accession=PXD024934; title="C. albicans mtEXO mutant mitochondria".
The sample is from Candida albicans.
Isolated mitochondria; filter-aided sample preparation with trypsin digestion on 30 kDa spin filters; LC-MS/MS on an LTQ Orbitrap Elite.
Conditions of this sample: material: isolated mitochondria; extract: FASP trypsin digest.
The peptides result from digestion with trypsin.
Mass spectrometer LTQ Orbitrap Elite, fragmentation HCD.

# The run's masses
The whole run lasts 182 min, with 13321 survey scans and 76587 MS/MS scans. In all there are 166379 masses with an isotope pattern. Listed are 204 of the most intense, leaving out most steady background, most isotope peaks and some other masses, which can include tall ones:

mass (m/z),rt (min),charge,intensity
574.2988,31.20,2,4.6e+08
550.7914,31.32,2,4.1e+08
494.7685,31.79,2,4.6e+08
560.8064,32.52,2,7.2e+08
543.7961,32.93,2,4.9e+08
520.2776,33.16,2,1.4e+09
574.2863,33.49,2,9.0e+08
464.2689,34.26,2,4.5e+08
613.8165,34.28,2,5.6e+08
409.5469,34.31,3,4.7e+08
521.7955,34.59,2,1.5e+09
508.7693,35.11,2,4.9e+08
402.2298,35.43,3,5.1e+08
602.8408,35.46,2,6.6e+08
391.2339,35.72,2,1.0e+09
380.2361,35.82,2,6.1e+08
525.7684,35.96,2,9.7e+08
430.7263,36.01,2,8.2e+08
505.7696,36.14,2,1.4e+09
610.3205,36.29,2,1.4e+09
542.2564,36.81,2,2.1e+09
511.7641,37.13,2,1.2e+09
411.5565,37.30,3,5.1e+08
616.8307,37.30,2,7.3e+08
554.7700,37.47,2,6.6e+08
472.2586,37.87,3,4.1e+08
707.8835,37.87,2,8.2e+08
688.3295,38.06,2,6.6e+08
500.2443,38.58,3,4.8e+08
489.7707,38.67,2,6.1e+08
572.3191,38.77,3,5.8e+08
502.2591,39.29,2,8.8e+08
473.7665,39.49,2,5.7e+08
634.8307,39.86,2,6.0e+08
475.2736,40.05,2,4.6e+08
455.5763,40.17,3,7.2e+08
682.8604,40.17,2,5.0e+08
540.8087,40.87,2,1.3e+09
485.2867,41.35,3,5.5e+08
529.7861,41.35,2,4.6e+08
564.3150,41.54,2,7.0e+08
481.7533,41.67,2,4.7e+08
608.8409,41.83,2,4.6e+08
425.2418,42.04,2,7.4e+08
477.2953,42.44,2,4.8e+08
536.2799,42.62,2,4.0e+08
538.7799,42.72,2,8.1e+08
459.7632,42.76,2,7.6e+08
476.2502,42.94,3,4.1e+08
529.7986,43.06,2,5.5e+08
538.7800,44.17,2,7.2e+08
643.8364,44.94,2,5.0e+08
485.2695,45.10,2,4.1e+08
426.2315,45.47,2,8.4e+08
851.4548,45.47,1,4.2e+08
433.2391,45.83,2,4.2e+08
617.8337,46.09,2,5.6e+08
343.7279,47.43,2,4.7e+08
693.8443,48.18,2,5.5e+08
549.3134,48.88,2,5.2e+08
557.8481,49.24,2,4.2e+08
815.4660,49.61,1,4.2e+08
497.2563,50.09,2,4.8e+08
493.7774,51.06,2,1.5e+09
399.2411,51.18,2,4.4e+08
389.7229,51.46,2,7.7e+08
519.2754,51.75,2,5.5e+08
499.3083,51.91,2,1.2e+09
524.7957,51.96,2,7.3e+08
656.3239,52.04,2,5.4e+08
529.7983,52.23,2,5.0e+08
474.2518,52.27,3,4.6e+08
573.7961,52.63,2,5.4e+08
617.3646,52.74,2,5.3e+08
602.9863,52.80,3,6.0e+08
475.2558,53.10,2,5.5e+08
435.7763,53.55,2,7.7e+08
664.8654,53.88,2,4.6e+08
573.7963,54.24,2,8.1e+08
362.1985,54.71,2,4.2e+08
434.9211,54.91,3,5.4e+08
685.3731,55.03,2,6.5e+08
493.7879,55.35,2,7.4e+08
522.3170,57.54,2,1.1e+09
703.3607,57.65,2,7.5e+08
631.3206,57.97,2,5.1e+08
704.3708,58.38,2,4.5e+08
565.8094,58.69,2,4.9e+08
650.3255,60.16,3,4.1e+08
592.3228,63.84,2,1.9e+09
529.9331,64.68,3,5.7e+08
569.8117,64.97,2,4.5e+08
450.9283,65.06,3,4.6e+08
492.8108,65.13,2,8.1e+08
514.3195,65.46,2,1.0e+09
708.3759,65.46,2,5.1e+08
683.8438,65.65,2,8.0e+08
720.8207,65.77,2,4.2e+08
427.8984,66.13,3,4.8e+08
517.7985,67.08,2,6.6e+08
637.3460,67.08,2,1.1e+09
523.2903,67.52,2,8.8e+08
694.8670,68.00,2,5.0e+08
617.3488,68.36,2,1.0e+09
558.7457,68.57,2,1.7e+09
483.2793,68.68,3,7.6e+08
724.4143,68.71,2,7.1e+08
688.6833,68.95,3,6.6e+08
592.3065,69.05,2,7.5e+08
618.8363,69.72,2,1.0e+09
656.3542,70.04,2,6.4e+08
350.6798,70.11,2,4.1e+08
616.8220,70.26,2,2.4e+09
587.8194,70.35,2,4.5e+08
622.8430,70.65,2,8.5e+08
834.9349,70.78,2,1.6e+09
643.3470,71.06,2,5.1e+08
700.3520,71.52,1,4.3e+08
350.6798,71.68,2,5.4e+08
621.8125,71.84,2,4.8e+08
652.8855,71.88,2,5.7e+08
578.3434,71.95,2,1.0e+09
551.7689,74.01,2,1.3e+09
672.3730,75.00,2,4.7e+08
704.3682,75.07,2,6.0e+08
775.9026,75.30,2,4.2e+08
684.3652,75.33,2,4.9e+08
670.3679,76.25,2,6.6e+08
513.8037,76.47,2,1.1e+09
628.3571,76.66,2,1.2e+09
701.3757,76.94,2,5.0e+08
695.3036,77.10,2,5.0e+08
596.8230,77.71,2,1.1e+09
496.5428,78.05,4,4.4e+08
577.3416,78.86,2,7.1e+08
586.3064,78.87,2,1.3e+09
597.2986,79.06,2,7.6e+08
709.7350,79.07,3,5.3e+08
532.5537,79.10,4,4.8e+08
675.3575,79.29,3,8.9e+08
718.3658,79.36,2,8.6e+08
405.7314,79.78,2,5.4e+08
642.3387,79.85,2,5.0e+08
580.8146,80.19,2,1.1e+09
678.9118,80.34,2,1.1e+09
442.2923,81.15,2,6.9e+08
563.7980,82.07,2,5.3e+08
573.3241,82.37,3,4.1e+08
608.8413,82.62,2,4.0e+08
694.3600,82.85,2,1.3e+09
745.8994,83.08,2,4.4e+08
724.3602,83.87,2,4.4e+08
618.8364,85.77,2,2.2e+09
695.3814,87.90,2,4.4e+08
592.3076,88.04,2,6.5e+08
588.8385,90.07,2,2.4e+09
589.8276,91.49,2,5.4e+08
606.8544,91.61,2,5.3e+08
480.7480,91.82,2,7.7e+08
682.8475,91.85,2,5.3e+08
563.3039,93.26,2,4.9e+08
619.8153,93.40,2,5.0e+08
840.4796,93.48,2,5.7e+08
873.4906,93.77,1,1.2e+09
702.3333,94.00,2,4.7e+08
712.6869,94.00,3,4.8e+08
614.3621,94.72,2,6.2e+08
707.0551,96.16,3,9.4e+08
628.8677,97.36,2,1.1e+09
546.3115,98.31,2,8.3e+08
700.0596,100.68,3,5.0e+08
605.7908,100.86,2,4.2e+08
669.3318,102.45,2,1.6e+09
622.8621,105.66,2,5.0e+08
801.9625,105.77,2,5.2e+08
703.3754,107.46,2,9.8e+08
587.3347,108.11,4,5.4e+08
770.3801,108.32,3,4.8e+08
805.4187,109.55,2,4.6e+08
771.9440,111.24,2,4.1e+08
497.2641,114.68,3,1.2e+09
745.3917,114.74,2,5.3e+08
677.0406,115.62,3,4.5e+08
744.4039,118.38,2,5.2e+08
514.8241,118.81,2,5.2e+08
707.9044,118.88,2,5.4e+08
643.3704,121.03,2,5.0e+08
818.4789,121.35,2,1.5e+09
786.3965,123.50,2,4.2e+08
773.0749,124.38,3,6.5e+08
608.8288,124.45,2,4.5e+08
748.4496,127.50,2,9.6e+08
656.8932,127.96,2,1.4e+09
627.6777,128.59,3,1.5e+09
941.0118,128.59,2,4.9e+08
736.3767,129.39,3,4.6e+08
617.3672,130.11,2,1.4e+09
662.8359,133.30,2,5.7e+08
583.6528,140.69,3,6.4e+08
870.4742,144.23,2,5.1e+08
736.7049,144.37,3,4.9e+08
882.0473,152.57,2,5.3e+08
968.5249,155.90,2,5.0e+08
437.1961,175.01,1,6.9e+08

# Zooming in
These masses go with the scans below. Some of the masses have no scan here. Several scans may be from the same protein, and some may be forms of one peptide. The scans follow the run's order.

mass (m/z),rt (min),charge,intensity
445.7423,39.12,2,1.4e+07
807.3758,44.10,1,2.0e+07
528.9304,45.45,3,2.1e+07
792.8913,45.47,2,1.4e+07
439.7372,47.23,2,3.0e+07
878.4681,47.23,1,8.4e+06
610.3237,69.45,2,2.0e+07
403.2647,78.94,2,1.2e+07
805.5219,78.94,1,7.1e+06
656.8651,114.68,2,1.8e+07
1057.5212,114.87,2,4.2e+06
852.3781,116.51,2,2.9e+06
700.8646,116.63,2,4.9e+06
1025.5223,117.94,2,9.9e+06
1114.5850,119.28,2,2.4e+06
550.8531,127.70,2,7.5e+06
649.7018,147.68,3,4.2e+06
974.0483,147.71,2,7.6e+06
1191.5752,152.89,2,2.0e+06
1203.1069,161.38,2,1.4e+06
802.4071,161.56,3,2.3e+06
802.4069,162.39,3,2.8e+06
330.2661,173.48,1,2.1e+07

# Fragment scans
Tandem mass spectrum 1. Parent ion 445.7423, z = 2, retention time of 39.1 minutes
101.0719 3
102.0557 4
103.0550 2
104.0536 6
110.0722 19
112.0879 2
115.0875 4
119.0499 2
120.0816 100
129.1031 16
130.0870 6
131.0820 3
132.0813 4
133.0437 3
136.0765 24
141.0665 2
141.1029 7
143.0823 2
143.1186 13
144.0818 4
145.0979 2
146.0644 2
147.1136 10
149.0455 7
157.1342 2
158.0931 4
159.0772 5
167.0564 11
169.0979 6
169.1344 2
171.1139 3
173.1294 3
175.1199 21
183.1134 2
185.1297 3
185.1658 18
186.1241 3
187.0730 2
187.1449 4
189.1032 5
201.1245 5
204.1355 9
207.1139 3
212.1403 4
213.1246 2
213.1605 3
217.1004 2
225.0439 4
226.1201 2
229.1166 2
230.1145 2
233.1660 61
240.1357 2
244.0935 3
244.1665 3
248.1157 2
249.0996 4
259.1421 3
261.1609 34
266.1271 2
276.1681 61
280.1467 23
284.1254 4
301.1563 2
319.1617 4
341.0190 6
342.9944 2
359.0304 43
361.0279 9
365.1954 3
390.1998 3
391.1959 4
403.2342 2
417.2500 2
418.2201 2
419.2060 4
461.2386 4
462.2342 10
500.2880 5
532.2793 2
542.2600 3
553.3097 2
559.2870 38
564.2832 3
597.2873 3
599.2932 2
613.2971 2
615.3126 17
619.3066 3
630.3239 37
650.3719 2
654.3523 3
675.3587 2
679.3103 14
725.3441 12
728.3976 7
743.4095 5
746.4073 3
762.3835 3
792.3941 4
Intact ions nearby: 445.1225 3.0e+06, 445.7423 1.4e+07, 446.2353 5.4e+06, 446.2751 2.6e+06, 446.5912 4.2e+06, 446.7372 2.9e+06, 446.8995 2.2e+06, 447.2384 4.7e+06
Possible identities:
  FLAPADTR (prob. 0.99)
Assigned peaks: {"R-NH3 immonium": 112.0879, "F immonium": 120.0816, "int AP-CO": 141.1029, "int LA-CO": 157.1342, "y1-NH3": 158.0931, "int AD-CO": 159.0772, "int AP": 169.0979, "y1": 175.1199, "int LA": 185.1297, "int AD": 187.0730, "a2": 233.1660, "int APA": 240.1357, "y2-NH3": 259.1421, "b2": 261.1609, "y2": 276.1681, "y5^2+": 280.1467, "int PAD": 284.1254, "y3": 391.1959, "y4": 462.2342, "b5": 500.2880, "y5-NH3": 542.2600, "y5": 559.2870, "y6-NH3": 613.2971, "b6": 615.3126, "y6": 630.3239, "y7": 743.4095}
Further peaks fit a co-eluting peptide: QHVAYLSAAADGK/3 at m/z 444.23, with y1 147.1136, y2 204.1355, b2 266.1271, y3 319.1617, b3 365.1954, y4 390.1998, y5 461.2386, y6 532.2793, b5 599.2932, y7 619.3066

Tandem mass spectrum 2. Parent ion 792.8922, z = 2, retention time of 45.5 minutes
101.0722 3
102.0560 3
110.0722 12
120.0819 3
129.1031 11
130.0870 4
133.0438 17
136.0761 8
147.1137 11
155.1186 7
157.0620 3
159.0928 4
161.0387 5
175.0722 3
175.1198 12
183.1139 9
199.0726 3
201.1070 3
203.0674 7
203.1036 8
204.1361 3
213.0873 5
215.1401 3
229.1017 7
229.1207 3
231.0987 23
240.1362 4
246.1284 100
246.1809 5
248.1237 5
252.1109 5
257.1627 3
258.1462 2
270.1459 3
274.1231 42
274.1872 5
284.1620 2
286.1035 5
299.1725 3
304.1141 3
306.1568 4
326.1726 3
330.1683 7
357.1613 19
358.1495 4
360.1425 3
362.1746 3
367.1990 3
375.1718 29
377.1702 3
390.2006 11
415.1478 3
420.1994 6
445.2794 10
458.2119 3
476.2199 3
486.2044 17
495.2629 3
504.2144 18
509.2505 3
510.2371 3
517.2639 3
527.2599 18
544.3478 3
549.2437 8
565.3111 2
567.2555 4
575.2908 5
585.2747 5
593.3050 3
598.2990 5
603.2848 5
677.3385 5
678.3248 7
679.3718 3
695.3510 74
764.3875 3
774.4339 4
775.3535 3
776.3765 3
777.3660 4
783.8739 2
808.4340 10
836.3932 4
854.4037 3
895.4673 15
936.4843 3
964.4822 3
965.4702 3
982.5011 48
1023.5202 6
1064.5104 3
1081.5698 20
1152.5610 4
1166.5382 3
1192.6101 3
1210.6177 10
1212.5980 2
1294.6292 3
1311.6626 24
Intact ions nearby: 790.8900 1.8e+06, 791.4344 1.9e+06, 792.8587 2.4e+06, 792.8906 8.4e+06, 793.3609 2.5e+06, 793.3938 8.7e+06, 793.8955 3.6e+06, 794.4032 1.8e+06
Possible identities:
  C(cam)LTEVSSLPAHNEK (prob. 0.99)
Assigned peaks: {"E immonium": 102.0560, "H immonium": 110.0722, "y1-H2O": 129.1031, "y1-NH3": 130.0870, "a1": 133.0438, "y1": 147.1137, "int SS-H2O": 157.0620, "int SS": 175.0722, "int TE-CO": 203.1036, "int TE-H2O": 213.0873, "int LT": 215.1401, "int EV": 229.1207, "int TE": 231.0987, "a2": 246.1284, "int HN": 252.1109, "y2-H2O": 258.1462, "b2": 274.1231, "int PAH": 306.1568, "int TEV": 330.1683, "b3-H2O": 357.1613, "b3": 375.1718, "y3": 390.2006, "int PAHN": 420.1994, "a4": 476.2199, "b4-H2O": 486.2044, "b4": 504.2144, "y4-H2O": 509.2505, "y4-NH3": 510.2371, "y4": 527.2599, "int PAHNE": 549.2437, "a5": 575.2908, "b5-H2O": 585.2747, "y5": 598.2990, "b5": 603.2848, "y6-H2O": 677.3385, "y6-NH3": 678.3248, "y6": 695.3510, "y7": 808.4340, "y8": 895.4673, "y9-H2O": 964.4822, "y9-NH3": 965.4702, "y9": 982.5011, "y10": 1081.5698, "y11-H2O": 1192.6101, "y11": 1210.6177, "y12-NH3": 1294.6292, "y12": 1311.6626}

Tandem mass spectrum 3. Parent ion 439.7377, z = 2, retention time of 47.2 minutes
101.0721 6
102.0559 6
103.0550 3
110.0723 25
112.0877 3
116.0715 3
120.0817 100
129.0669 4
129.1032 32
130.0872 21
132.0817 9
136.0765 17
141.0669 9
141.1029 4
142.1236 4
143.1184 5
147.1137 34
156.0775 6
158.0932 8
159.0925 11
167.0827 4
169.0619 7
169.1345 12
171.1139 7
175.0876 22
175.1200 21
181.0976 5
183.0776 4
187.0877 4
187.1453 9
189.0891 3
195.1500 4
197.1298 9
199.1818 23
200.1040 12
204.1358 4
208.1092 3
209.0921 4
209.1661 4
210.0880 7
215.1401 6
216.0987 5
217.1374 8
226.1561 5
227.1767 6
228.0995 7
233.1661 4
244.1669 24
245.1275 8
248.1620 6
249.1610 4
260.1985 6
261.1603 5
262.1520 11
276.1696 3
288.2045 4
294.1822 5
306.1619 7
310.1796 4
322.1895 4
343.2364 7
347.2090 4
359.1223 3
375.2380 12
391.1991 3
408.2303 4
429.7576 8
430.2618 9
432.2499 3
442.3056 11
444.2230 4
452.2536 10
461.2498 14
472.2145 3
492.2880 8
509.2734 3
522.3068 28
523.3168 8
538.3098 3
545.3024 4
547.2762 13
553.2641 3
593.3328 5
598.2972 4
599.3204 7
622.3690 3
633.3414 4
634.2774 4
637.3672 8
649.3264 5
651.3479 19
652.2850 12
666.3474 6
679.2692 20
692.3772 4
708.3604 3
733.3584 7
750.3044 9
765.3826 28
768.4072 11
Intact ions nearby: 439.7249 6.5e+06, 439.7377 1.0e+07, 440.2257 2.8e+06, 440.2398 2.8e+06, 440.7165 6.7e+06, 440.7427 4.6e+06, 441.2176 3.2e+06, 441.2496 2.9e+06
Possible identities:
  LGDTPFTK (prob. 0.99)
Assigned peaks: {"F immonium": 120.0817, "y1-H2O": 129.1032, "y1-NH3": 130.0872, "a2": 143.1184, "y1": 147.1137, "b2": 171.1139, "y2": 248.1620, "y4": 492.2880, "y5": 593.3328, "y6": 708.3604, "y7": 765.3826}

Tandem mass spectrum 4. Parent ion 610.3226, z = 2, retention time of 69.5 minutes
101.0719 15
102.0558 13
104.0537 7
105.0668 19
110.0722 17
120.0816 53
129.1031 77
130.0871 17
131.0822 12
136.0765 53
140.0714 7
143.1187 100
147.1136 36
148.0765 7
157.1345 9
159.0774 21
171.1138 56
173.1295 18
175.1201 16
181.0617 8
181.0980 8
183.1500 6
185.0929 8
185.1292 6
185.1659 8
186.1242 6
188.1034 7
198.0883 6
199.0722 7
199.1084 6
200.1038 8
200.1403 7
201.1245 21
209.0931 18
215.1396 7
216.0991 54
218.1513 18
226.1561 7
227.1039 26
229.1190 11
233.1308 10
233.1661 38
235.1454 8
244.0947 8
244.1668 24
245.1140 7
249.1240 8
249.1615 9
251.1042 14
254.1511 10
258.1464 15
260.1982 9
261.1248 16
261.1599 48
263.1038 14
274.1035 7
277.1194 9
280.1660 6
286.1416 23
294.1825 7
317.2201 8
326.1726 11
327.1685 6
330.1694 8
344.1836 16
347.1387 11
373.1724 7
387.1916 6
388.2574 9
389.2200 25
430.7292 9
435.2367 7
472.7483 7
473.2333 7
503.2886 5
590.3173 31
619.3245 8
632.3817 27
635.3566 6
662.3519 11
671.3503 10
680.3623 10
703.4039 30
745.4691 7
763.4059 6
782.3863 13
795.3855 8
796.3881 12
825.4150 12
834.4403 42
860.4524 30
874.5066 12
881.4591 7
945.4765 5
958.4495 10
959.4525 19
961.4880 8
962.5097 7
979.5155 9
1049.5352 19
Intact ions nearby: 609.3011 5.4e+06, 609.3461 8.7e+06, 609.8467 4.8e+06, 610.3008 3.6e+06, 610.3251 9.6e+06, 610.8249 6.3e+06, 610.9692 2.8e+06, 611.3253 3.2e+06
Possible identities:
  AVSQMISDAVAK (prob. 0.99)
Assigned peaks: {"Q immonium": 101.0719, "M immonium": 104.0537, "y1-H2O": 129.1031, "y1-NH3": 130.0871, "a2": 143.1187, "y1": 147.1136, "b2": 171.1138, "y2-H2O": 200.1403, "y2-NH3": 201.1245, "y2": 218.1513, "b3": 258.1464, "int SDA": 274.1035, "int DAV": 286.1416, "y3": 317.2201, "int SQM": 347.1387, "int SDAV": 373.1724, "int ISDA": 387.1916, "y4": 388.2574, "y9-H2O^2+": 472.7483, "y5": 503.2886, "y6": 590.3173, "y7": 703.4039, "y8": 834.4403, "y9-NH3": 945.4765, "y9": 962.5097, "y10": 1049.5352}

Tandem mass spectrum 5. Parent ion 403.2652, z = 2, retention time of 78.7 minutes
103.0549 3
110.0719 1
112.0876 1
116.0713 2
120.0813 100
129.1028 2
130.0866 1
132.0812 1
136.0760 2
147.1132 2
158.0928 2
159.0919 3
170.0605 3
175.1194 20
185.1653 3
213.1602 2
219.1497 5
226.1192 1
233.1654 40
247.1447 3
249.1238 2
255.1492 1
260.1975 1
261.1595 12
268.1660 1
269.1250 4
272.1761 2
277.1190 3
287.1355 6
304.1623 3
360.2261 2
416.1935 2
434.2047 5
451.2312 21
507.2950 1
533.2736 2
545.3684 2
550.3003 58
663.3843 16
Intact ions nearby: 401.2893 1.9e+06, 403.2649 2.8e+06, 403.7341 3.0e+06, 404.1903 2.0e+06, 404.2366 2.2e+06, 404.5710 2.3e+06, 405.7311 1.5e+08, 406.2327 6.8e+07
Possible identities:
  FLVSVIK (prob. 0.95)
Assigned peaks: {"F immonium": 120.0813, "y1-H2O": 129.1028, "y1-NH3": 130.0866, "y1": 147.1132, "int LV-CO": 185.1653, "int LV": 213.1602, "a2": 233.1654, "y2": 260.1975, "b2": 261.1595, "b3": 360.2261, "y5": 545.3684}

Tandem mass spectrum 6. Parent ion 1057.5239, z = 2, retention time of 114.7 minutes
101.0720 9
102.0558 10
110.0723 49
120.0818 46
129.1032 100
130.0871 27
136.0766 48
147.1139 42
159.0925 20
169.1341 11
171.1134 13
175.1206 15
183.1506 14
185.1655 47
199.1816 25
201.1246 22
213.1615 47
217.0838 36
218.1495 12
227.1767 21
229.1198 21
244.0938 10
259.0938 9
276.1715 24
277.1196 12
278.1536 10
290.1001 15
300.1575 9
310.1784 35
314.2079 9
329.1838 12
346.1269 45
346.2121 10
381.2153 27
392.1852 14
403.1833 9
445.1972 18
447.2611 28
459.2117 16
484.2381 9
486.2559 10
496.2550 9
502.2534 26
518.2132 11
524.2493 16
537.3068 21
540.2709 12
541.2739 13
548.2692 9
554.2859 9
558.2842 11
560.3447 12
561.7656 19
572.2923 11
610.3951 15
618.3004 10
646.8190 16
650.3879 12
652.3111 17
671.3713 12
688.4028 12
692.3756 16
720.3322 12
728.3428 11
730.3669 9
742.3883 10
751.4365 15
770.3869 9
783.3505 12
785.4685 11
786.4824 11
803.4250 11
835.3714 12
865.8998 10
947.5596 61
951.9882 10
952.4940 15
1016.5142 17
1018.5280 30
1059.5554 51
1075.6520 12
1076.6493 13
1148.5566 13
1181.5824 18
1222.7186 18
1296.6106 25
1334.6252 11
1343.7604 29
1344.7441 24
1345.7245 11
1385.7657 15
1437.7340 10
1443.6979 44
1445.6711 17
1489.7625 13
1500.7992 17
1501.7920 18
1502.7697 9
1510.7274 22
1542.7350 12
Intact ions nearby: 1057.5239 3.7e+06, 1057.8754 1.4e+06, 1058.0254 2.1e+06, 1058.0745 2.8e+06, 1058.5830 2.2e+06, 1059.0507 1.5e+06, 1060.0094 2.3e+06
Possible identities:
  LLSEEVFDYSQDQLTQAK (prob. 0.99)
Assigned peaks: {"Q immonium": 101.0720, "E immonium": 102.0558, "F immonium": 120.0818, "y1-H2O": 129.1032, "y1-NH3": 130.0871, "Y immonium": 136.0766, "y1": 147.1139, "a2": 199.1816, "y2-NH3": 201.1246, "y2": 218.1495, "b2": 227.1767, "b3": 314.2079, "y3-NH3": 329.1838, "int SEE": 346.1269, "y3": 346.2121, "int SEEV": 445.1972, "y4": 447.2611, "int LSEE": 459.2117, "b5-H2O": 554.2859, "y5": 560.3447, "b5": 572.2923, "b6": 671.3713, "y6": 688.4028, "y7": 803.4250, "y9": 1018.5280, "y10": 1181.5824, "y11": 1296.6106, "y12": 1443.6979, "y13": 1542.7350}

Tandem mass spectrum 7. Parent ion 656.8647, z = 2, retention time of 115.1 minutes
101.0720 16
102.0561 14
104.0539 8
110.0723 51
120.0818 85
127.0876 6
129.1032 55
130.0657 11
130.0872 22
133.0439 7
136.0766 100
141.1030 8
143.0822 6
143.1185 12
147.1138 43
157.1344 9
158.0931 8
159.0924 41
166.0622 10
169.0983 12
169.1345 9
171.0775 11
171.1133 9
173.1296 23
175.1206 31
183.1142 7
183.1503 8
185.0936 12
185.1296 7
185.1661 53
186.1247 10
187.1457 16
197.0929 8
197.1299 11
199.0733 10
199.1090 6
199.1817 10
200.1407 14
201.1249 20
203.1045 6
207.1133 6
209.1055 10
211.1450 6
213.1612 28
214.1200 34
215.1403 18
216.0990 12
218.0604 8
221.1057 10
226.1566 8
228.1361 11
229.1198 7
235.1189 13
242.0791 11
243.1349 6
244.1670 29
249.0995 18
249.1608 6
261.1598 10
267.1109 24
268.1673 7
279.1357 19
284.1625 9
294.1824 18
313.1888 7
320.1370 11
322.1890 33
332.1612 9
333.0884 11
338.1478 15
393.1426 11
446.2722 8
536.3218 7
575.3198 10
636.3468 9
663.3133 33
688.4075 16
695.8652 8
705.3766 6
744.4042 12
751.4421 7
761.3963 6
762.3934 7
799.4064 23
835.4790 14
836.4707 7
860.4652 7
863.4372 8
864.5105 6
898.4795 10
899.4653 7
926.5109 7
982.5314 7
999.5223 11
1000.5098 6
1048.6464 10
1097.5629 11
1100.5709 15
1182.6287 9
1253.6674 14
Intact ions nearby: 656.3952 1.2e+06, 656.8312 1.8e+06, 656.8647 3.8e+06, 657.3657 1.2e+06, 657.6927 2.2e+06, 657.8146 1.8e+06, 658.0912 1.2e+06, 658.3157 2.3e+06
Possible identities:
  VLTTVYNDLFK (prob. 0.99)
Assigned peaks: {"F immonium": 120.0818, "y1-H2O": 129.1032, "y1-NH3": 130.0872, "Y immonium": 136.0766, "y1": 147.1138, "a2": 185.1661, "b2": 213.1612, "y2": 294.1824, "int YND": 393.1426, "y5": 636.3468, "y6": 799.4064, "y7": 898.4795, "y8": 999.5223, "y9": 1100.5709}
Further peaks fit a co-eluting peptide: GC(cam)DFFIESLAR/2 at m/z 657.81, with y1 175.1206, b2 218.0604, b3 333.0884, y4 446.2722, y5 575.3198, y6 688.4075, y7 835.4790

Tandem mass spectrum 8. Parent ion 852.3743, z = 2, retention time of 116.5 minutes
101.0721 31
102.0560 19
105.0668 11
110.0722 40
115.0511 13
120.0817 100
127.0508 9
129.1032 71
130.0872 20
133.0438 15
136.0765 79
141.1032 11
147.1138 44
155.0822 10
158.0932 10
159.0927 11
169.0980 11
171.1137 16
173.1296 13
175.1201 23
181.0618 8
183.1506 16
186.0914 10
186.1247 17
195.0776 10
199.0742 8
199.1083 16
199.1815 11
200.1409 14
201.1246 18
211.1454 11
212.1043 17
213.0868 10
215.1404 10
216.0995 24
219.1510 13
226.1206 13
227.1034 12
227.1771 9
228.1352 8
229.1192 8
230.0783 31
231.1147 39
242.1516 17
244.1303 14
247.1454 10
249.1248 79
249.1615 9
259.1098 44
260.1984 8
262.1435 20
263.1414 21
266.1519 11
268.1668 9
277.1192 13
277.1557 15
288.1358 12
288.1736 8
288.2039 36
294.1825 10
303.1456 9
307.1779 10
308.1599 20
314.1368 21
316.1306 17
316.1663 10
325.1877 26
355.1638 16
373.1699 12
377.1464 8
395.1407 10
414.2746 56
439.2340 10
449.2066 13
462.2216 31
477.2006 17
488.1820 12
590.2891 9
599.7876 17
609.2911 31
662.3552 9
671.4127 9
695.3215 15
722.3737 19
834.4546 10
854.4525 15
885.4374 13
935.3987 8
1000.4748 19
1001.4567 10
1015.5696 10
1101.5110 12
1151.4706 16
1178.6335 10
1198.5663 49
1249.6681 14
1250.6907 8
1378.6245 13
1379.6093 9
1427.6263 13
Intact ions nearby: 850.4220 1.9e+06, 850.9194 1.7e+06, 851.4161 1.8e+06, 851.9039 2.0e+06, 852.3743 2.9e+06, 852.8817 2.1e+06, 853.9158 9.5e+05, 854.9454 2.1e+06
Possible identities:
  EFGGDPTDYLFAEDK (prob. 0.90)
Assigned peaks: {"a1": 102.0560, "F immonium": 120.0817, "y1-H2O": 129.1032, "y1-NH3": 130.0872, "Y immonium": 136.0765, "y1": 147.1138, "int GGD": 230.0783, "y2-H2O": 244.1303, "a2": 249.1248, "b2-H2O": 259.1098, "y2": 262.1435, "b2": 277.1192, "int DPT": 314.1368, "b3-H2O": 316.1306, "y3-H2O": 373.1699, "int FGGD": 377.1464, "y4": 462.2216, "int PTDY": 477.2006, "b5-H2O": 488.1820, "y10^2+": 599.7876, "y5": 609.2911, "y6": 722.3737, "y7": 885.4374, "y8": 1000.4748, "y9": 1101.5110, "y10": 1198.5663, "y13": 1427.6263}

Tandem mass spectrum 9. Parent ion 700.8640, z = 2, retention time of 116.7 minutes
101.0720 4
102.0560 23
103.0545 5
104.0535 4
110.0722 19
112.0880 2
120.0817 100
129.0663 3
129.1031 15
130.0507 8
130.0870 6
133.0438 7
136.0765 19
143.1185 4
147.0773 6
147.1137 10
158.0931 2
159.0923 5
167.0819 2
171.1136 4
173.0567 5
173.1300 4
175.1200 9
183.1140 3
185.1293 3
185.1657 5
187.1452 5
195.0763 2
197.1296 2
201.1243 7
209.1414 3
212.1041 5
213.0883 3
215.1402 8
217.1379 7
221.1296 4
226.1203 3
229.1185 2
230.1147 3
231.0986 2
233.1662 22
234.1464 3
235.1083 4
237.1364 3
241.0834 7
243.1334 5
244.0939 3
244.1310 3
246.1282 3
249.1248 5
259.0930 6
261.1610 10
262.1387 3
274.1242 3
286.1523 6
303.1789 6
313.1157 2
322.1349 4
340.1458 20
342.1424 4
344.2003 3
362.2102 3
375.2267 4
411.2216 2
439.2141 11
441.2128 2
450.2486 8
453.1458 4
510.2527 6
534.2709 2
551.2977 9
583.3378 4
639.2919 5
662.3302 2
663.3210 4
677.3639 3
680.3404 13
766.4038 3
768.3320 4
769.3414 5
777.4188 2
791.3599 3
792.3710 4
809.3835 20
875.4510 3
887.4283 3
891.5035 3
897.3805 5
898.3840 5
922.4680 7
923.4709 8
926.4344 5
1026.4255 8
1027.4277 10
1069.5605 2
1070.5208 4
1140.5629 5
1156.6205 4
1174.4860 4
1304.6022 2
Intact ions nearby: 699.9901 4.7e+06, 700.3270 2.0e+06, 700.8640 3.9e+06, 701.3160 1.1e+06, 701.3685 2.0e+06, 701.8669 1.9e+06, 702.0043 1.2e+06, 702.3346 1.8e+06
Possible identities:
  IFTLC(cam)YEVLDK (prob. 0.99)
Assigned peaks: {"E immonium": 102.0560, "F immonium": 120.0817, "y1-H2O": 129.1031, "y1-NH3": 130.0870, "C(cam) immonium": 133.0438, "Y immonium": 136.0765, "y1": 147.1137, "a2": 233.1662, "y2-H2O": 244.1310, "b2": 261.1610, "y2": 262.1387, "b3-H2O": 344.2003, "b3": 362.2102, "y3": 375.2267, "int C(cam)YE": 453.1458, "y6": 766.4038, "y7": 926.4344, "y9": 1140.5629}

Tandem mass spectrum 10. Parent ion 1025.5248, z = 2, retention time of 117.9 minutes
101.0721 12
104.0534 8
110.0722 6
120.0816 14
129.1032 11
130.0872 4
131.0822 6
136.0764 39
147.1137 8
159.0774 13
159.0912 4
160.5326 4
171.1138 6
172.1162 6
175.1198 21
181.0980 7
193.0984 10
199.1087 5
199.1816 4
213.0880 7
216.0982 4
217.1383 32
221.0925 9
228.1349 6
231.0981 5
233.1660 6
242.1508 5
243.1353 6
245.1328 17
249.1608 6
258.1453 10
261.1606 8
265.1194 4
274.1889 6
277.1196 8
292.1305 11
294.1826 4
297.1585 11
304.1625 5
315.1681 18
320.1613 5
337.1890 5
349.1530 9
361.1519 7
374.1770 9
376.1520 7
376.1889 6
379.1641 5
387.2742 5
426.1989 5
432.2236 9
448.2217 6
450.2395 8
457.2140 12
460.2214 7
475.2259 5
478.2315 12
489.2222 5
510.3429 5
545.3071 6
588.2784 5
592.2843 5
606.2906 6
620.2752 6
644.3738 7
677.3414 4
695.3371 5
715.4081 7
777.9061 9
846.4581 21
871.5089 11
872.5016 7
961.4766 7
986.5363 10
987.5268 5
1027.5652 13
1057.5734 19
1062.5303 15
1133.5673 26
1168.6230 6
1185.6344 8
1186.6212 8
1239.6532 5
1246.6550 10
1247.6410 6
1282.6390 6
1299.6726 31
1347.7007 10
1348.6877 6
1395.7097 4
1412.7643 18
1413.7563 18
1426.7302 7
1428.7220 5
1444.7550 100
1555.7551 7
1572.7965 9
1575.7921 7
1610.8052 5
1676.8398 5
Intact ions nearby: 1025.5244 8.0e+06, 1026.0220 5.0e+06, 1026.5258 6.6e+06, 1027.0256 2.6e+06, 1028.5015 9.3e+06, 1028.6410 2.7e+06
Possible identities:
  MIETYINQADNLQEIVR (prob. 0.99)
Assigned peaks: {"Q immonium": 101.0721, "M immonium": 104.0534, "Y immonium": 136.0764, "y1": 175.1198, "a2": 217.1383, "b2": 245.1328, "y2": 274.1889, "b3": 374.1770, "y3": 387.2742, "b4-H2O": 457.2140, "b4": 475.2259, "b5-H2O": 620.2752, "y5": 644.3738, "y7": 871.5089, "y8": 986.5363, "y9": 1057.5734, "y10-NH3": 1168.6230, "y10": 1185.6344, "y11-NH3": 1282.6390, "y11": 1299.6726, "y12-NH3": 1395.7097, "y12": 1412.7643, "y12 isotope": 1413.7563}

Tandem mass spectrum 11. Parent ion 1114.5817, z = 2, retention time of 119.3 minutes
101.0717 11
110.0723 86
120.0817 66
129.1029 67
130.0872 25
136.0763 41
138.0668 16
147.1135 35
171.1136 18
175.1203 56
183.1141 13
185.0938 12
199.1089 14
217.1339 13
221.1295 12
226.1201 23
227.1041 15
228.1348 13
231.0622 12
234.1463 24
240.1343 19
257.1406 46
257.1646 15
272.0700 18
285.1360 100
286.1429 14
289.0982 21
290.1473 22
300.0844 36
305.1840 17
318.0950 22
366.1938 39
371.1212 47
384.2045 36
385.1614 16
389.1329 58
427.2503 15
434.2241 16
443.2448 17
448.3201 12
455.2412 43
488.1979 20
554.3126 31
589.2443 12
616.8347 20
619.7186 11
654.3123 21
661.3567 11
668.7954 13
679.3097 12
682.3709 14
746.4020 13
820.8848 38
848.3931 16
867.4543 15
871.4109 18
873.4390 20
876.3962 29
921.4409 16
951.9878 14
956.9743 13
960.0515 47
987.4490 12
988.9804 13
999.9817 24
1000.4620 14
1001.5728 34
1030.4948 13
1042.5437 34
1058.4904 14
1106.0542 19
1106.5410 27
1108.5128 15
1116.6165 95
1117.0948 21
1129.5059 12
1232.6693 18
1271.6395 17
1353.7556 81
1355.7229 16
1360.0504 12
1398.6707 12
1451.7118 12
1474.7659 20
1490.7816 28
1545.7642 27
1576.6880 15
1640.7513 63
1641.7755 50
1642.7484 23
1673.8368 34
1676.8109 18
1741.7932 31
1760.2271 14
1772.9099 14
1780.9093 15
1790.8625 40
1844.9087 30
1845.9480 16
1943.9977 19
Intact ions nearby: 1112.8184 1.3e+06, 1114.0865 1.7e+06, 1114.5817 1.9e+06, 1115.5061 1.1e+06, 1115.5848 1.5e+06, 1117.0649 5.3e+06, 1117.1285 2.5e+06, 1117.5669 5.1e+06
Possible identities:
  HFVAVQANETEPFINEIIR picked at isotope +1 (prob. 0.98)
Assigned peaks: {"Q immonium": 101.0717, "H immonium": 110.0723, "F immonium": 120.0817, "y1": 175.1203, "a2": 257.1406, "b2": 285.1360, "b3-H2O": 366.1938, "b3": 384.2045, "a4": 427.2503, "b4": 455.2412, "b5": 554.3126, "b6": 682.3709, "b8": 867.4543, "y8": 1001.5728, "y12": 1474.7659, "y13": 1545.7642, "y14": 1673.8368, "y15": 1772.9099}

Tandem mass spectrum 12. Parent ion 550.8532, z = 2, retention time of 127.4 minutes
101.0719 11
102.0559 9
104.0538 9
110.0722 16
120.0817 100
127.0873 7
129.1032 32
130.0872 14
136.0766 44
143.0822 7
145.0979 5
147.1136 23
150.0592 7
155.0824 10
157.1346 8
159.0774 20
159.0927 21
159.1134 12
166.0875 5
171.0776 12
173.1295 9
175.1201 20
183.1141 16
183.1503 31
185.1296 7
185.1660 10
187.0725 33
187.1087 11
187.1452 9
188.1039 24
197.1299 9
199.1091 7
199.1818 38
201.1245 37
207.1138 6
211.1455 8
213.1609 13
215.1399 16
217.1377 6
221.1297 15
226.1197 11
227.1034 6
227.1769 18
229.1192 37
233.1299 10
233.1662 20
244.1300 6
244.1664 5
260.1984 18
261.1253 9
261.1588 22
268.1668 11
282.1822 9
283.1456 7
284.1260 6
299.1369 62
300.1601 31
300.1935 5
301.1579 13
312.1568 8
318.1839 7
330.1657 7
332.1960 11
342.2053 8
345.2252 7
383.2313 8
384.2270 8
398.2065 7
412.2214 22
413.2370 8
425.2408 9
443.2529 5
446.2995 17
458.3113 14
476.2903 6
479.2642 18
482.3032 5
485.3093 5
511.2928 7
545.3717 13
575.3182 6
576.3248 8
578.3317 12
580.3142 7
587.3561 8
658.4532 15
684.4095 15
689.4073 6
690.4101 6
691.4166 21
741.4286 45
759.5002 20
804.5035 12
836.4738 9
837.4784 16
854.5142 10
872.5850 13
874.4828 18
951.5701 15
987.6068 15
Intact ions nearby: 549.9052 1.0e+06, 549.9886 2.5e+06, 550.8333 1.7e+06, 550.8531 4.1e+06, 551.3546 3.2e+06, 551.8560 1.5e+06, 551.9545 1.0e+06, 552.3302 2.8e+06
Possible identities:
  IDLTLVSVLK (prob. 0.99)
Assigned peaks: {"y1-H2O": 129.1032, "y1-NH3": 130.0872, "y1": 147.1136, "a2": 201.1245, "b2": 229.1192, "y2": 260.1984, "b3": 342.2053, "b4-H2O": 425.2408, "b4": 443.2529, "y4": 446.2995, "y9-H2O^2+": 485.3093, "y5": 545.3717, "y6": 658.4532, "y7": 759.5002, "y8": 872.5850, "y9": 987.6068}

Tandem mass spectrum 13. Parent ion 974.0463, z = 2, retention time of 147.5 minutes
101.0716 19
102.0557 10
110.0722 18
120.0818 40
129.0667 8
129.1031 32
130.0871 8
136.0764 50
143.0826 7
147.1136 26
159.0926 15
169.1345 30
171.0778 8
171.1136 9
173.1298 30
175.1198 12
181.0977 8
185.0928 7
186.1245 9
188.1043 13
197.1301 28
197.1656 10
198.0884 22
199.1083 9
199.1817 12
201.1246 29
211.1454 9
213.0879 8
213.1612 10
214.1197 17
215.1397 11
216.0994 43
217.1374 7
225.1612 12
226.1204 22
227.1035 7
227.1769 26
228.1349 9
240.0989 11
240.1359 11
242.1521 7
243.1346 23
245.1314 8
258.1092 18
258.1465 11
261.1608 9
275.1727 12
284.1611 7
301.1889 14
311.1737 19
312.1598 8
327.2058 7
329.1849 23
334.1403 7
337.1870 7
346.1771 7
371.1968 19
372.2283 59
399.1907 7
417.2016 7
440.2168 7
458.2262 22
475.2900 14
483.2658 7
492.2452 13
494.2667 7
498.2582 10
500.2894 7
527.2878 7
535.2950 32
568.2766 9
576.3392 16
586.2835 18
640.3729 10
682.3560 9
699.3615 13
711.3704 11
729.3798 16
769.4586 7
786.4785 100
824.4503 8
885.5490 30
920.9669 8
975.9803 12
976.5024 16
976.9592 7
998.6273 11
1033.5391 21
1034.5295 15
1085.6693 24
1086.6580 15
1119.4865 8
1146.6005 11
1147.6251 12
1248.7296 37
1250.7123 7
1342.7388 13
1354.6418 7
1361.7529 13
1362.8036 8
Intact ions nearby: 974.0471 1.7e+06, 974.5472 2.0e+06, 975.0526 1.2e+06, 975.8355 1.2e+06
Possible identities:
  NTLEQIYSIVPLTTNLK (prob. 0.99)
Assigned peaks: {"Q immonium": 101.0716, "E immonium": 102.0557, "y1-H2O": 129.1031, "y1-NH3": 130.0871, "Y immonium": 136.0764, "y1": 147.1136, "a2": 188.1043, "b2-H2O": 198.0884, "b2": 216.0994, "a3": 301.1889, "b3-H2O": 311.1737, "b3-NH3": 312.1598, "b3": 329.1849, "int LEQ": 371.1968, "b4-H2O": 440.2168, "b4": 458.2262, "y4": 475.2900, "int QIYS": 492.2452, "int PLTTN": 527.2878, "b5-H2O": 568.2766, "y5": 576.3392, "b5": 586.2835, "int PLTTNL": 640.3729, "y7-NH3": 769.4586, "y7": 786.4785, "y8": 885.5490, "y9": 998.6273, "y10": 1085.6693, "y11": 1248.7296}

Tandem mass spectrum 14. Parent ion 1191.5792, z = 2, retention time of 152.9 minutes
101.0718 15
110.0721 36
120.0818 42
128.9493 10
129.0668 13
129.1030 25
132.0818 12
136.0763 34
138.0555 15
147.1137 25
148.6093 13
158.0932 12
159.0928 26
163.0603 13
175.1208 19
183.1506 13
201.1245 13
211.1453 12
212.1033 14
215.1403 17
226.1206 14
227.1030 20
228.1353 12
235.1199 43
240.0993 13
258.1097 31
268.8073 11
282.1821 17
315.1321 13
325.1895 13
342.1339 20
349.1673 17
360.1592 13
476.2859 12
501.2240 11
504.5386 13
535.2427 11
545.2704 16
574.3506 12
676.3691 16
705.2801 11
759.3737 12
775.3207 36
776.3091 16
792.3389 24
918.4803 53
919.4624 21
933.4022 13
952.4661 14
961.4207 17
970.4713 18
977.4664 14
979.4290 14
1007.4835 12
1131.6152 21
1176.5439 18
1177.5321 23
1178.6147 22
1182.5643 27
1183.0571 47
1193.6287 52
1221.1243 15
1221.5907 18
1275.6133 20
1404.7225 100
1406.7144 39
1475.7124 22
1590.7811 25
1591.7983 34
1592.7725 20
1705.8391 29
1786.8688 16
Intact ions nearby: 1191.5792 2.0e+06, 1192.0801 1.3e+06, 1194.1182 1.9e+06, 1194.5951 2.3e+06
Possible identities:
  QEWPHNWPEFIPEIVMSSR (prob. 0.90)
Assigned peaks: {"a1": 101.0718, "H immonium": 110.0721, "F immonium": 120.0818, "y1-NH3": 158.0932, "W immonium": 159.0928, "y1": 175.1208, "b2-H2O": 240.0993, "b2": 258.1097, "int WPHN": 535.2427, "b6-NH3": 775.3207, "b6": 792.3389, "y8": 918.4803, "y10": 1178.6147, "precursor-H2O^2+": 1182.5643, "precursor-NH3^2+": 1183.0571, "y12": 1404.7225, "y13": 1590.7811}

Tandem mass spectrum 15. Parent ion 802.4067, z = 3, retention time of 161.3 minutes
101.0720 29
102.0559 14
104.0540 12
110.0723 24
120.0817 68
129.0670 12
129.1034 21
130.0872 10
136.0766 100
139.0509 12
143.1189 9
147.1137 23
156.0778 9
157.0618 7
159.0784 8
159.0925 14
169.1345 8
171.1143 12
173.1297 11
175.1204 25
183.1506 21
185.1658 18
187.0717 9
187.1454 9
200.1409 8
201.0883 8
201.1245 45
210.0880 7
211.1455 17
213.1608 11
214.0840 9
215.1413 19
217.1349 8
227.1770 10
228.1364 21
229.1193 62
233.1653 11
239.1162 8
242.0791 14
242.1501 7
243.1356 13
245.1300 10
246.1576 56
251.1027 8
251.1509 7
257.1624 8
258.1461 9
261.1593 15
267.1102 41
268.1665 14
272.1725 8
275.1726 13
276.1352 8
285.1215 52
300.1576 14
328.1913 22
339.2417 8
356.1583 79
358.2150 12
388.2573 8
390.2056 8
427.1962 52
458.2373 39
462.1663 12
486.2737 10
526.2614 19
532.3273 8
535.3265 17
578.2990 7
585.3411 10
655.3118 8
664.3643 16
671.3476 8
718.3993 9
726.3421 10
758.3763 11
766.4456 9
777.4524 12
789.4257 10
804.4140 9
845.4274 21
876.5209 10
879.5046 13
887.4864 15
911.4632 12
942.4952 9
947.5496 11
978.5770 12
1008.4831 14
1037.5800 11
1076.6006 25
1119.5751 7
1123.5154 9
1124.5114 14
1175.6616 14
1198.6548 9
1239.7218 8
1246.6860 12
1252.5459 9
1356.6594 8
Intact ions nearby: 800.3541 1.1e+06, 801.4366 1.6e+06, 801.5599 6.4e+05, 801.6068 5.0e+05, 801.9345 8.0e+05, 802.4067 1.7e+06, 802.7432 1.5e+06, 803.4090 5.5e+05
Possible identities:
  DLVQPLFGAVLEDYSSNVPDAR (prob. 0.99)
Assigned peaks: {"Q immonium": 101.0720, "E immonium": 102.0559, "F immonium": 120.0817, "Y immonium": 136.0766, "y1": 175.1204, "a2": 201.1245, "int GAV": 228.1364, "b2": 229.1193, "y2": 246.1576, "int FGA": 276.1352, "b3": 328.1913, "int PLF": 358.2150, "y4": 458.2373, "int QPLF": 486.2737, "int PLFGAV": 585.3411, "y6": 671.3476, "y7": 758.3763, "y8": 845.4274, "y9": 1008.4831, "y10": 1123.5154, "y11": 1252.5459}

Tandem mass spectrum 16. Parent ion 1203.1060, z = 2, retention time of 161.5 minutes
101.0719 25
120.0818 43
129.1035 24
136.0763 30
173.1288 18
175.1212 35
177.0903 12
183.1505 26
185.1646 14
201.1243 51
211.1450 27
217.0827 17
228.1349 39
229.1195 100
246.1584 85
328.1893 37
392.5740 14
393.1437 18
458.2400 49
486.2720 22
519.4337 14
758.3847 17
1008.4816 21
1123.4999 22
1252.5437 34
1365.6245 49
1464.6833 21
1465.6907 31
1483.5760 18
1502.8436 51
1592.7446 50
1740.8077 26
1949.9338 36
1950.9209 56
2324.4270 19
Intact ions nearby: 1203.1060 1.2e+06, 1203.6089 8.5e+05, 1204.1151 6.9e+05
The same neutral mass as scan 15, at another charge and at about the same time. Shared peaks include that scan's b3, y1, y2, y4, y7, y9, y10 and y11.
Possible identities:
  DLVQPLFGAVLEDYSSNVPDAR (prob. 0.99)
Assigned peaks: {"Q immonium": 101.0719, "F immonium": 120.0818, "Y immonium": 136.0763, "y1": 175.1212, "int PL-CO": 183.1505, "a2": 201.1243, "int PL": 211.1450, "int VQ": 228.1349, "b2": 229.1195, "y2": 246.1584, "b3": 328.1893, "y4": 458.2400, "int QPLF": 486.2720, "y7": 758.3847, "y9": 1008.4816, "y10": 1123.4999, "y11": 1252.5437, "y12": 1365.6245, "y13": 1464.6833, "y13 isotope": 1465.6907, "y15": 1592.7446, "y18": 1949.9338, "y18 isotope": 1950.9209}

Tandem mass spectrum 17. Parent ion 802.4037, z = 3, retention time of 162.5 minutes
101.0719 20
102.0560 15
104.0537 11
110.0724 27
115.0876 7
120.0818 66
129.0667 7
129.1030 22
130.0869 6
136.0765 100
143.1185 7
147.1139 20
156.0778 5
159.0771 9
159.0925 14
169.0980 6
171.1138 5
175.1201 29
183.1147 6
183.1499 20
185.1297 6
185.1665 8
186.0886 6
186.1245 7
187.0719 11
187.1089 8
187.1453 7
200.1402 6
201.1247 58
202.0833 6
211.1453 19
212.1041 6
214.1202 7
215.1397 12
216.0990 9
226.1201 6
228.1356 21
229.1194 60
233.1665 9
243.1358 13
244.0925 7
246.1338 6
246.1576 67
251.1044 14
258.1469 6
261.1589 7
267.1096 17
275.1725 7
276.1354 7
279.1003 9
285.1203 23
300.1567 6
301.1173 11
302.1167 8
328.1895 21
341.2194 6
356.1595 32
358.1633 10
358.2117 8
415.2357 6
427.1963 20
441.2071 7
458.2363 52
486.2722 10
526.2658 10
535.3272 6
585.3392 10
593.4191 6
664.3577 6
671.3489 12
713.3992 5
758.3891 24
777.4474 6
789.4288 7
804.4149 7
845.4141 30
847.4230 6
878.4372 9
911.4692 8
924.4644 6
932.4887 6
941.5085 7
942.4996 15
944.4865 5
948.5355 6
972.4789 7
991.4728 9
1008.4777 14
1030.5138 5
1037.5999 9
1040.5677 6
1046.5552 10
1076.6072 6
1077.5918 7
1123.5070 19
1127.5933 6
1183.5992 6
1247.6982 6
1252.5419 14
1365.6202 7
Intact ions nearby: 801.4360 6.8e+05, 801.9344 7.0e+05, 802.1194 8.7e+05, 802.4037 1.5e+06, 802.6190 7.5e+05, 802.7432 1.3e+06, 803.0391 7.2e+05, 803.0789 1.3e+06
The same neutral mass as scan 16, in a different charge state. The peaks in common include that scan's y1, y2, y4, y7, y9, y10, y11 and y12.
Possible identities:
  DLVQPLFGAVLEDYSSNVPDAR (prob. 0.90)
Assigned peaks: {"Q immonium": 101.0719, "E immonium": 102.0560, "F immonium": 120.0818, "int GA": 129.0667, "Y immonium": 136.0765, "int AV-CO": 143.1185, "int DA-CO": 159.0771, "int AV": 171.1138, "y1": 175.1201, "int PL-CO": 183.1499, "int NV-CO": 186.1245, "int DA": 187.0719, "int VQ-CO": 200.1402, "a2": 201.1247, "int SN": 202.0833, "int PL": 211.1453, "int NV": 214.1202, "int LE-CO": 215.1397, "int QP": 226.1201, "int VQ": 228.1356, "b2": 229.1194, "int LF-CO": 233.1665, "int LE": 243.1358, "y2": 246.1576, "int YS": 251.1044, "int LF": 261.1589, "int FGA": 276.1354, "int DY": 279.1003, "b3": 328.1895, "int LVQ": 341.2194, "int LED": 358.1633, "int PLF": 358.2117, "int PLFG": 415.2357, "y4-NH3": 441.2071, "y4": 458.2363, "int QPLF": 486.2722, "int PLFGAV": 585.3392, "y6": 671.3489, "y7": 758.3891, "y8": 845.4141, "b9": 941.5085, "y9": 1008.4777, "y19-H2O^2+": 1030.5138, "b10": 1040.5677, "y10": 1123.5070, "y11": 1252.5419, "y12": 1365.6202}

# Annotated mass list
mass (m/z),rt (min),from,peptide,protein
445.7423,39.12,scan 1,FLAPADTR,CRM1
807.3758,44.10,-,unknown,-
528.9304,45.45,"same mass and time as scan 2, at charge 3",C(cam)LTEVSSLPAHNEK,CRM1
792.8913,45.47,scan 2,C(cam)LTEVSSLPAHNEK,CRM1
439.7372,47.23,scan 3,LGDTPFTK,CRM1
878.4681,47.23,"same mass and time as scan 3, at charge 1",LGDTPFTK,CRM1
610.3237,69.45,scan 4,AVSQMISDAVAK,CRM1
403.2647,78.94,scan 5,FLVSVIK,CRM1
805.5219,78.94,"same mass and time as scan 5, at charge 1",FLVSVIK,CRM1
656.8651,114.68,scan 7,VLTTVYNDLFK,CRM1
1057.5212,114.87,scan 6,LLSEEVFDYSQDQLTQAK,CRM1
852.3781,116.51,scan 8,EFGGDPTDYLFAEDK,CRM1
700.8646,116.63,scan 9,IFTLC(cam)YEVLDK,CRM1
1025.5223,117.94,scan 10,MIETYINQADNLQEIVR,CRM1
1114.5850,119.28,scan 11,HFVAVQANETEPFINEIIR picked at isotope +1,CRM1
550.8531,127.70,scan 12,IDLTLVSVLK,CRM1
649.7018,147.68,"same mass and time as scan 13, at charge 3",NTLEQIYSIVPLTTNLK,CRM1
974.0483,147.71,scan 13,NTLEQIYSIVPLTTNLK,CRM1
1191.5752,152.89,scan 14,QEWPHNWPEFIPEIVMSSR,CRM1
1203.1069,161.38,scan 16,DLVQPLFGAVLEDYSSNVPDAR,CRM1
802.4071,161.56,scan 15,DLVQPLFGAVLEDYSSNVPDAR,CRM1
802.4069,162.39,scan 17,DLVQPLFGAVLEDYSSNVPDAR,CRM1
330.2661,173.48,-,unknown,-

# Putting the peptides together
- Scans 1, 2, 3, 4, 5, 6, 7, 8, 9, 10, 11, 12, 13, 14, 15, 16 and 17: 15 peptides of Exportin (CRM1, A0A1D8PRR9). These scans cover residues 118-146, 161-178, 193-203, 242-249, 255-268, 275-291, 521-527, 603-621, 728-739, 763-801, 912-919, 1011-1021 and 1035-1049 of its 1079 residues.